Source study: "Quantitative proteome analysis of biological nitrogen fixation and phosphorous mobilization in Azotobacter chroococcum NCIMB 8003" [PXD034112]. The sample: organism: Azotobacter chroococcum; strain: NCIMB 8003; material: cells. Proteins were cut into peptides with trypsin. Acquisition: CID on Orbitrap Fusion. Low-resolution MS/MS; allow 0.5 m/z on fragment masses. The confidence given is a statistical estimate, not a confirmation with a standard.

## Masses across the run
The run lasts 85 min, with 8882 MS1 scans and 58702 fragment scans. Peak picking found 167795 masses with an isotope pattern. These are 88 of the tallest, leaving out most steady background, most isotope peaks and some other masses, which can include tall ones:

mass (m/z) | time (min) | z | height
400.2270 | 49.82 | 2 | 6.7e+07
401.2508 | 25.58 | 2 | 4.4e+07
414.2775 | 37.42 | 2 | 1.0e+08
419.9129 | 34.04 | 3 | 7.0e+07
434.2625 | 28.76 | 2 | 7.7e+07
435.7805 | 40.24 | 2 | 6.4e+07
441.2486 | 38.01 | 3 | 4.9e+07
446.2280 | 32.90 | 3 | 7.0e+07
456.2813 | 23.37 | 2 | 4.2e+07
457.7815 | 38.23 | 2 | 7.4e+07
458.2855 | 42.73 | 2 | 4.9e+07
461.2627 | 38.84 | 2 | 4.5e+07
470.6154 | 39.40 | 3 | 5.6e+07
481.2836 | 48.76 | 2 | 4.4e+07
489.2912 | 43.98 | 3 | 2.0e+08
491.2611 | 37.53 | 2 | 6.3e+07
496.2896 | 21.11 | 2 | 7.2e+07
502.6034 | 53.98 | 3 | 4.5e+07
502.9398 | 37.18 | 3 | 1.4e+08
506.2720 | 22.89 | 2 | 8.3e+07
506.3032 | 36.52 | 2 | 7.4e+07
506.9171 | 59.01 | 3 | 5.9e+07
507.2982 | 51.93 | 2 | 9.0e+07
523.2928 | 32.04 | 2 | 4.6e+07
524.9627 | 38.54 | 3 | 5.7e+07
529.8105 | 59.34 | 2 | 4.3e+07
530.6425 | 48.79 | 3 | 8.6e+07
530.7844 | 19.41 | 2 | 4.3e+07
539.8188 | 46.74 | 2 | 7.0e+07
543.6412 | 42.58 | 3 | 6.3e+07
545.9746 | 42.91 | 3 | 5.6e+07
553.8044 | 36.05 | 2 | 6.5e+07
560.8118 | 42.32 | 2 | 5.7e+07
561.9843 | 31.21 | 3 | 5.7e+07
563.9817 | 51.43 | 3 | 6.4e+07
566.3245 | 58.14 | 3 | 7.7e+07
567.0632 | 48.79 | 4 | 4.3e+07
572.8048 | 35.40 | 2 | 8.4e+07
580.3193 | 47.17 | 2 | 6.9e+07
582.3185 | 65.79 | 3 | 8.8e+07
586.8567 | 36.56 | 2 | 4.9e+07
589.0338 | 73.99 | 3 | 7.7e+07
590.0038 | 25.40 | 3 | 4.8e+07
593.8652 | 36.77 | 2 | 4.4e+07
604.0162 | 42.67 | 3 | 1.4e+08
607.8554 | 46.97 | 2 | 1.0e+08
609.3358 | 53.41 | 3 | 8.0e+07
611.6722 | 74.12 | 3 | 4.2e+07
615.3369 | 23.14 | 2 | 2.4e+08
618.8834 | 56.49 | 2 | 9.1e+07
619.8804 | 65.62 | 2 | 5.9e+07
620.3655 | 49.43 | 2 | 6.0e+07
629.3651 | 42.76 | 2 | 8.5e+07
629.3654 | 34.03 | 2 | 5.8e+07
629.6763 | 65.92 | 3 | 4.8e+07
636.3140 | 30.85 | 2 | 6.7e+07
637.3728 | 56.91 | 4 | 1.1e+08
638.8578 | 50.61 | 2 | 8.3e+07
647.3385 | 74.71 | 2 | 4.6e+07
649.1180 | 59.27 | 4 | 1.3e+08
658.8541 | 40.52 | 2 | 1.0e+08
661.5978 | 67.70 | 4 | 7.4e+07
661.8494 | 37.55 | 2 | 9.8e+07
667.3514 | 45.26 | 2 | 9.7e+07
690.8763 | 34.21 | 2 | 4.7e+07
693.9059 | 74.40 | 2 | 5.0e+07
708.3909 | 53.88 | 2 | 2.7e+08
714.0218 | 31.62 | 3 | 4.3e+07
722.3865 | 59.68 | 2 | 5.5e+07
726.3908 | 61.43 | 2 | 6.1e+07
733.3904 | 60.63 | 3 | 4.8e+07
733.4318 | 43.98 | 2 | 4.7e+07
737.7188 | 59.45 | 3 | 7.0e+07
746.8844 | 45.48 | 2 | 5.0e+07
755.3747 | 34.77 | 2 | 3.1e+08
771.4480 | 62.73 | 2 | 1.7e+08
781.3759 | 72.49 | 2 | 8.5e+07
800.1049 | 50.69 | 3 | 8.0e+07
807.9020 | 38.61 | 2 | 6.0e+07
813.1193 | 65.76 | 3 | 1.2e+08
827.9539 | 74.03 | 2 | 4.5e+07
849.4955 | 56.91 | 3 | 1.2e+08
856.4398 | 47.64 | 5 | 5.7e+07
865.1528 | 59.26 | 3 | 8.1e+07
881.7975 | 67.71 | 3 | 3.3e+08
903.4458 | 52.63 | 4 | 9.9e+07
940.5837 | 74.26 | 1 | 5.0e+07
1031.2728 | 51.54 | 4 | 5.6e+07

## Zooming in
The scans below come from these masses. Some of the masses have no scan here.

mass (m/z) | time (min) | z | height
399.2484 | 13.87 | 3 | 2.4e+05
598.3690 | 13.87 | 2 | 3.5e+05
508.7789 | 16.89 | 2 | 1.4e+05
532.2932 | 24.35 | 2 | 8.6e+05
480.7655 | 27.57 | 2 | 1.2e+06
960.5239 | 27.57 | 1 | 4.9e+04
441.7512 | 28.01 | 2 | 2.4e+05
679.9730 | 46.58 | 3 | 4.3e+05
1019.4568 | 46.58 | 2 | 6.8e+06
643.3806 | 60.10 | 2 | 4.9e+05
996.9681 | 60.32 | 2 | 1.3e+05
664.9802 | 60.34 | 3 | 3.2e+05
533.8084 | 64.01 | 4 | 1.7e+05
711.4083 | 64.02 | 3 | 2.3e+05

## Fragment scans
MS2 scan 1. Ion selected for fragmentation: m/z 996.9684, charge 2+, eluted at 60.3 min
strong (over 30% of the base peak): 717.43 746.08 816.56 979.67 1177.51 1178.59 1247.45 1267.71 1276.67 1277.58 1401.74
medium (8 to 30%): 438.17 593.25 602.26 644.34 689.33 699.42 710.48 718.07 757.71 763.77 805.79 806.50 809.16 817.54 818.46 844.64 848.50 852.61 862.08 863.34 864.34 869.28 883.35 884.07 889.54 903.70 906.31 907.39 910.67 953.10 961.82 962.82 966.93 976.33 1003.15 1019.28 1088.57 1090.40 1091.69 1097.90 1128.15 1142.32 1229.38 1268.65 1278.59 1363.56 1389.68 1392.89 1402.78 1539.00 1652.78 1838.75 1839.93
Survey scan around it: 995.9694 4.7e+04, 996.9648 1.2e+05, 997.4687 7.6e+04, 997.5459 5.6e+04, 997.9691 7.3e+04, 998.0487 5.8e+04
Call: SAAMDKIVSALC[Carbamidomethyl]GSSEETH
Estimated probability: 0.99
Fragment matches: y5 at 602.26, y6 at 689.33, b7-H2O at 699.42, b7 at 717.43, y7 at 746.08, b8 at 816.56, b8+i at 817.54, y8 at 906.31, y9 at 1019.28, y10 at 1090.40, y11 at 1177.51, y11+i at 1178.59, b12 at 1247.45, y12 at 1276.67, y12+i at 1277.58, y13 at 1389.68

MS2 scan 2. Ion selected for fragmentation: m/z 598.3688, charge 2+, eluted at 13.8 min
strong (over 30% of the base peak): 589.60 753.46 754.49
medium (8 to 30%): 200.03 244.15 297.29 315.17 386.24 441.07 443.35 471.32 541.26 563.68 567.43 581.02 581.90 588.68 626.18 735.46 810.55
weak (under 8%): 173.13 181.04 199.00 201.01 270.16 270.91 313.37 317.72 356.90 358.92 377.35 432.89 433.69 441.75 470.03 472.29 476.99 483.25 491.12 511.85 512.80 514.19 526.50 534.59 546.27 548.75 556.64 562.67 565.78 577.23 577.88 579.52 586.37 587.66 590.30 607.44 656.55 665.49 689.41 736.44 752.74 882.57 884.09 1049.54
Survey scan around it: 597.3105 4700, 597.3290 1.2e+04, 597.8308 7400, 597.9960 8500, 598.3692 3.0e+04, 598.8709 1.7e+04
Call: TAAAKPAAKPAAK
Estimated probability: 0.99
Fragment matches: b2 at 173.13, b3 at 244.15, b4-H2O or b7-H2O(2+) at 297.29, b4 at 315.17, y8(2+) at 377.35, y4 at 386.24, b5 at 443.35, precursor-H2O(2+) at 589.60, y7 at 656.55, y8-H2O at 735.46, y8 at 753.46, b9 at 810.55, b12 at 1049.54

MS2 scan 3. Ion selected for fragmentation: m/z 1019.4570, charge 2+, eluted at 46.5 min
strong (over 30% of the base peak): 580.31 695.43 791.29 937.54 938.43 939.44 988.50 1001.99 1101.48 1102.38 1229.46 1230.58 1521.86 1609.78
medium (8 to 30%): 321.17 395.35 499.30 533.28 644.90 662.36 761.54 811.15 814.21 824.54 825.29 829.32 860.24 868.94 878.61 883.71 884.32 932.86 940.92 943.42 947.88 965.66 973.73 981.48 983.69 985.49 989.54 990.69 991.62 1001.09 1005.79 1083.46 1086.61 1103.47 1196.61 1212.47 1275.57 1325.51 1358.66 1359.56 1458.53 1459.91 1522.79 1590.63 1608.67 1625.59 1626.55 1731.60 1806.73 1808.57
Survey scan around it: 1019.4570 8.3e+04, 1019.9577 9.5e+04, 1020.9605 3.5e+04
Call: TGIGTSYEQYNEDGQYGR
Estimated probability: 0.99
Fragment matches: y3 at 395.35, b6-H2O at 499.30, y5 at 580.31, b7-H2O at 662.36, y6 at 695.43, y12(2+) at 761.54, y7 at 824.54, b9 at 937.54, y8 at 938.43, y8+i at 939.44, y9-H2O or b10-NH3 at 1083.46, y9 at 1101.48, y9+i at 1102.38, b11-H2O at 1196.61, y10 at 1229.46, y10+i at 1230.58, y11 at 1358.66, b13 at 1458.53, y12 at 1521.86, y12+i at 1522.79, y13 at 1608.67, b16 at 1806.73

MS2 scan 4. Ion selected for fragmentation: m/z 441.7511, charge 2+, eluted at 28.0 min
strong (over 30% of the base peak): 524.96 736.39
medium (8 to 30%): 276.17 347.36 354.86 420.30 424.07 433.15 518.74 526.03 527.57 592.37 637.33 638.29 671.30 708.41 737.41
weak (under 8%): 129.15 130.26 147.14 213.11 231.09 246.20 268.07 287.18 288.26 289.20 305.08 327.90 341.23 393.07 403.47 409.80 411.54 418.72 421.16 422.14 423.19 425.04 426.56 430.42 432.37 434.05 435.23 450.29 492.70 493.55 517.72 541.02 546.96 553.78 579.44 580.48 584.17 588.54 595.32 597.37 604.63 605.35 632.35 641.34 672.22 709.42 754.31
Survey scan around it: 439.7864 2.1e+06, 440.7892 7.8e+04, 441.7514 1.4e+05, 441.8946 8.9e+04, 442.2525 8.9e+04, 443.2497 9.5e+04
Call: FREGFVK
Estimated probability: 0.75
Alternative assignments: another sequence or form, 0.25
Fragment matches: y1-H2O at 129.15, y1 at 147.14, y2 at 246.20, a2 at 276.17, b2-NH3 at 287.18, y4 at 450.29, y5 at 579.44, b5 at 637.33, b5+i at 638.29, a6 at 708.41, b6 at 736.39, b6+i at 737.41

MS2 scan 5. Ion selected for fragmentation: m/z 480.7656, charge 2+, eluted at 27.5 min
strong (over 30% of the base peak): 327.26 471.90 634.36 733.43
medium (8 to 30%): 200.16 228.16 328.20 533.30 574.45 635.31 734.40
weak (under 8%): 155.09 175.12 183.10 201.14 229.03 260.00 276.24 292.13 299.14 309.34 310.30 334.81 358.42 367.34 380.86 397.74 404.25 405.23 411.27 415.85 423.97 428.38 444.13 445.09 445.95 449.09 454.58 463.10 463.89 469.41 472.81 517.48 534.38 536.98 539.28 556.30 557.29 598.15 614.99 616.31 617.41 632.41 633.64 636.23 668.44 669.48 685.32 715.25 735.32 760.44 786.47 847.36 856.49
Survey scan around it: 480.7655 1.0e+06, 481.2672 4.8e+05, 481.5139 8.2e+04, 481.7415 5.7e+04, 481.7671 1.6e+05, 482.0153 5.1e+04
Call: NLVTQETR
Estimated probability: 0.99
Fragment matches: y1 at 175.12, a2 at 200.16, b2 at 228.16, y2 at 276.24, b3 at 327.26, y6(2+) at 367.34, y3 at 405.23, b4 at 428.38, precursor-H2O(2+) at 471.90, y4 at 533.30, y4+i at 534.38, b5 at 556.30, y5 at 634.36, y5+i at 635.31, b6-NH3 at 668.44, b6-NH3+i at 669.48, b6 at 685.32, y6 at 733.43, y6+i at 734.40, b7 at 786.47

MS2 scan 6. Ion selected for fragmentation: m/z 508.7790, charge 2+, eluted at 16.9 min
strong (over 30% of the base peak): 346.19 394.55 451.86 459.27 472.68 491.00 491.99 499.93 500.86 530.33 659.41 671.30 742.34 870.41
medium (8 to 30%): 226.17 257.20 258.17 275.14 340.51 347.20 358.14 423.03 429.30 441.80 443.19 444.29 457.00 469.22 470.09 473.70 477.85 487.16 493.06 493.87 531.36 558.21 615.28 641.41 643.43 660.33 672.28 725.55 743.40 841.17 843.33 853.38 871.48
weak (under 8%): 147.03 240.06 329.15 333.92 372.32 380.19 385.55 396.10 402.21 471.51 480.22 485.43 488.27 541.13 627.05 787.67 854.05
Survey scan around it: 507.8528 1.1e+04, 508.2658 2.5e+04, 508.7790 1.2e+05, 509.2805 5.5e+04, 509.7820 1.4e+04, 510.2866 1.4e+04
Call: GGDKEALAQK
Estimated probability: 0.99
Fragment matches: y1 at 147.03, y2 at 275.14, y3-NH3 at 329.15, y3 at 346.19, b4 at 358.14, y7(2+) at 394.55, y8(2+) at 451.86, y4 at 459.27, b5-H2O at 469.22, y9(2+) at 480.22, b5 at 487.16, b5+i at 488.27, precursor-H2O(2+) at 499.93, y5 at 530.33, y5+i at 531.36, b6-NH3 at 541.13, b6 at 558.21, y6 at 659.41, y6+i at 660.33, b7 at 671.30, b7+i at 672.28, b8 at 742.34, b8+i at 743.40, b9-NH3 at 853.38, b9 at 870.41, b9+i at 871.48

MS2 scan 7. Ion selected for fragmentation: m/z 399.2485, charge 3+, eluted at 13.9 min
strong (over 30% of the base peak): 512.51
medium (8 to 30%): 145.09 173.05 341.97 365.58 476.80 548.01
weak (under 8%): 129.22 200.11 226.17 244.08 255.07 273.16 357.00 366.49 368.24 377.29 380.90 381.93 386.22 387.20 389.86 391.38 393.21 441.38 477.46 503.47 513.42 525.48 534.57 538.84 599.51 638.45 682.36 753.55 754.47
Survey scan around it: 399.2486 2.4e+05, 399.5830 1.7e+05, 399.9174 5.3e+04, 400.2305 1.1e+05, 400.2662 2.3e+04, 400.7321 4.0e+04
The same neutral mass as scan 2, in a different charge state and at about the same time. The peaks in common include that scan's b2, y4, y8 and y8(2+).
Call: TAAAKPAAKPAAK
Estimated probability: 0.99
Fragment matches: y1-H2O at 129.22, a2 or y3(2+) at 145.09, b2 at 173.05, b8(2+) or y11(3+) at 341.97, y12(3+) at 365.58, y8(2+) at 377.29, y4 at 386.22, y9(2+) at 441.38, y10(2+) at 476.80, y11(2+) at 512.51, b12(2+) at 525.48, y12(2+) at 548.01, b8 at 682.36, y8 at 753.55, y8+i at 754.47

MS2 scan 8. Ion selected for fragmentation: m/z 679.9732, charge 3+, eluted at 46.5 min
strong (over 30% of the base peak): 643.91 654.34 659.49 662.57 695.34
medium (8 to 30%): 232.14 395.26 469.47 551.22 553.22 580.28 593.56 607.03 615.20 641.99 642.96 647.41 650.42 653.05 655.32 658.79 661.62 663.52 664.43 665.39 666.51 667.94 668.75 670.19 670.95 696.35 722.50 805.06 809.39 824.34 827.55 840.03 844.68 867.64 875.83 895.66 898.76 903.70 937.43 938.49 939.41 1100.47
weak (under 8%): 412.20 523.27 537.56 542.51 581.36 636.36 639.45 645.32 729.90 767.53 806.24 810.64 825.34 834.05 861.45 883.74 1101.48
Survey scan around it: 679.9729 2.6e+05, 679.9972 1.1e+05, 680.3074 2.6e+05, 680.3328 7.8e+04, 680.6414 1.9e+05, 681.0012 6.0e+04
Same neutral mass as scan 3, at another charge and at about the same time. The peaks in common include that scan's b9, y3, y5, y6 and y7.
Call: TGIGTSYEQYNEDGQYGR
Estimated probability: 0.99
Fragment matches: y2 at 232.14, y3 at 395.26, b5-H2O at 412.20, b9(2+) at 469.47, y4 at 523.27, y9(2+) or b10(2+) at 551.22, y5 at 580.28, y5+i at 581.36, y10(2+) at 615.20, y11-H2O(2+) at 670.95, y6 at 695.34, y6+i at 696.35, b13(2+) at 729.90, y13(2+) at 805.06, b8 at 809.39, y7 at 824.34, y7+i at 825.34, y15(2+) at 883.74, b9 at 937.43, b10 at 1100.47

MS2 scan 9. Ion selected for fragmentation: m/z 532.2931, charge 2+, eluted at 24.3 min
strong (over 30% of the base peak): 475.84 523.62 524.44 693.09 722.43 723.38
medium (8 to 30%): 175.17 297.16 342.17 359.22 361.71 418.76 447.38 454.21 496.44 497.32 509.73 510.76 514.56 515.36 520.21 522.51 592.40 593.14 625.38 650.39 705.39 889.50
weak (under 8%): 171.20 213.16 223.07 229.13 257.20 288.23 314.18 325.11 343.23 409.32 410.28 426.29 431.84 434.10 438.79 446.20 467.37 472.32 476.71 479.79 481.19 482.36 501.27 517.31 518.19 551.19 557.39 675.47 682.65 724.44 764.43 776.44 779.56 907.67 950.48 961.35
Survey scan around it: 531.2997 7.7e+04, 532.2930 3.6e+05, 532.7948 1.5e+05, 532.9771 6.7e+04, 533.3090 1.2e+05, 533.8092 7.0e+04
Call: IGGNPEHAIR
Estimated probability: 0.99
Fragment matches: b2 at 171.20, y1 at 175.17, y2 at 288.23, a4 at 314.18, b4-NH3 at 325.11, b4 at 342.17, y3 at 359.22, y6(2+) at 361.71, y7(2+) at 418.76, y8(2+) at 447.38, y9(2+) at 475.84, y4 at 496.44, precursor-H2O(2+) at 523.62, b6-NH3 at 551.19, y5 at 625.38, b7 at 705.39, y6 at 722.43, y6+i at 723.38, b8 at 776.44, b9 at 889.50, y9 at 950.48

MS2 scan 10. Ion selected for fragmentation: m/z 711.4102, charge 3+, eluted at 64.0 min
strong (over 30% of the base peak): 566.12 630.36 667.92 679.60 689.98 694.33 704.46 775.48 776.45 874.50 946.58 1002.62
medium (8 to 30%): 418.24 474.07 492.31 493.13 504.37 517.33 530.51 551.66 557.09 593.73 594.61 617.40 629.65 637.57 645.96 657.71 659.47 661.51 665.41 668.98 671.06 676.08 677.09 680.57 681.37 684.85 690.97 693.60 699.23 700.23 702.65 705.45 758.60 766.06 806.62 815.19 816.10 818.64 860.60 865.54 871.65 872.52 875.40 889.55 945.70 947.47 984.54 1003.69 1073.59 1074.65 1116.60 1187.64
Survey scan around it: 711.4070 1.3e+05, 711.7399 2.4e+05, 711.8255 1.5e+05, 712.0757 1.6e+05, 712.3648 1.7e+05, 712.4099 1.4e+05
Call: IQAKDHPGVLAQVASILSER
Estimated probability: 0.99
Fragment matches: y4 at 504.37, b10(2+) at 530.51, b11(2+) at 566.12, y5 at 617.40, a6 at 665.41, b13(2+) at 679.60, y6 at 704.46, y6+i at 705.45, b15(2+) at 758.60, y7 at 775.48, y7+i at 776.45, b16(2+) at 815.19, b17(2+) at 871.65, y8 at 874.50, y8+i at 875.40, b9 at 946.58, b9+i at 947.47, y9 at 1002.62, y9+i at 1003.69, y10 at 1073.59

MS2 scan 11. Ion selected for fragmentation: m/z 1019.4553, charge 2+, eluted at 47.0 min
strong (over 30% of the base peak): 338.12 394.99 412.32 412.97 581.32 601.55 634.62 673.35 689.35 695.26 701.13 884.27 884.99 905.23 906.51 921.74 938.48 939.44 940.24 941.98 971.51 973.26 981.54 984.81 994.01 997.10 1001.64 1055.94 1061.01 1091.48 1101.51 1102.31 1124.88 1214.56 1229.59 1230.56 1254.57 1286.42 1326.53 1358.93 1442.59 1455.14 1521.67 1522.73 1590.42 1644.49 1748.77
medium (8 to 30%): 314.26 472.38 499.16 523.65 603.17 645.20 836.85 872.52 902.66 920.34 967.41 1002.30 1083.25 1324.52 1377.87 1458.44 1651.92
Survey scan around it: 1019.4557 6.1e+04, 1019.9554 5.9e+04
Same precursor as scan 3. Recurring here: scan 3's b13, y6, y8, y9, y10 and y12.
Call: TGIGTSYEQYNEDGQYGR
Estimated probability: 0.99
Fragment matches: b5-H2O at 412.32, b6-H2O at 499.16, y6 at 695.26, y8-H2O or b9-NH3 at 920.34, y8 at 938.48, y9 at 1101.51, b11 at 1214.56, y10 at 1229.59, y10+i at 1230.56, b13 at 1458.44, y12 at 1521.67

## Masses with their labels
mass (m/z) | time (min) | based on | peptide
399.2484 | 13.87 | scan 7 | TAAAKPAAKPAAK
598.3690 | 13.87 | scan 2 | TAAAKPAAKPAAK
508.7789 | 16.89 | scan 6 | GGDKEALAQK
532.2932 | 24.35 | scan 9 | IGGNPEHAIR
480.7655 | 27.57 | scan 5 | NLVTQETR
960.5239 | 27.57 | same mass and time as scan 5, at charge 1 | NLVTQETR
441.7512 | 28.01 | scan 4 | FREGFVK (uncertain)
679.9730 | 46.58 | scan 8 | TGIGTSYEQYNEDGQYGR
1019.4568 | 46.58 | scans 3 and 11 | TGIGTSYEQYNEDGQYGR
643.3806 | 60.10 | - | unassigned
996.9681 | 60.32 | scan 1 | SAAMDKIVSALC[Carbamidomethyl]GSSEETH
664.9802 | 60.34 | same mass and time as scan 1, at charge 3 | SAAMDKIVSALC[Carbamidomethyl]GSSEETH
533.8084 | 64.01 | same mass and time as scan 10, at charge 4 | IQAKDHPGVLAQVASILSER
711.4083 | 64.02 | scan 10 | IQAKDHPGVLAQVASILSER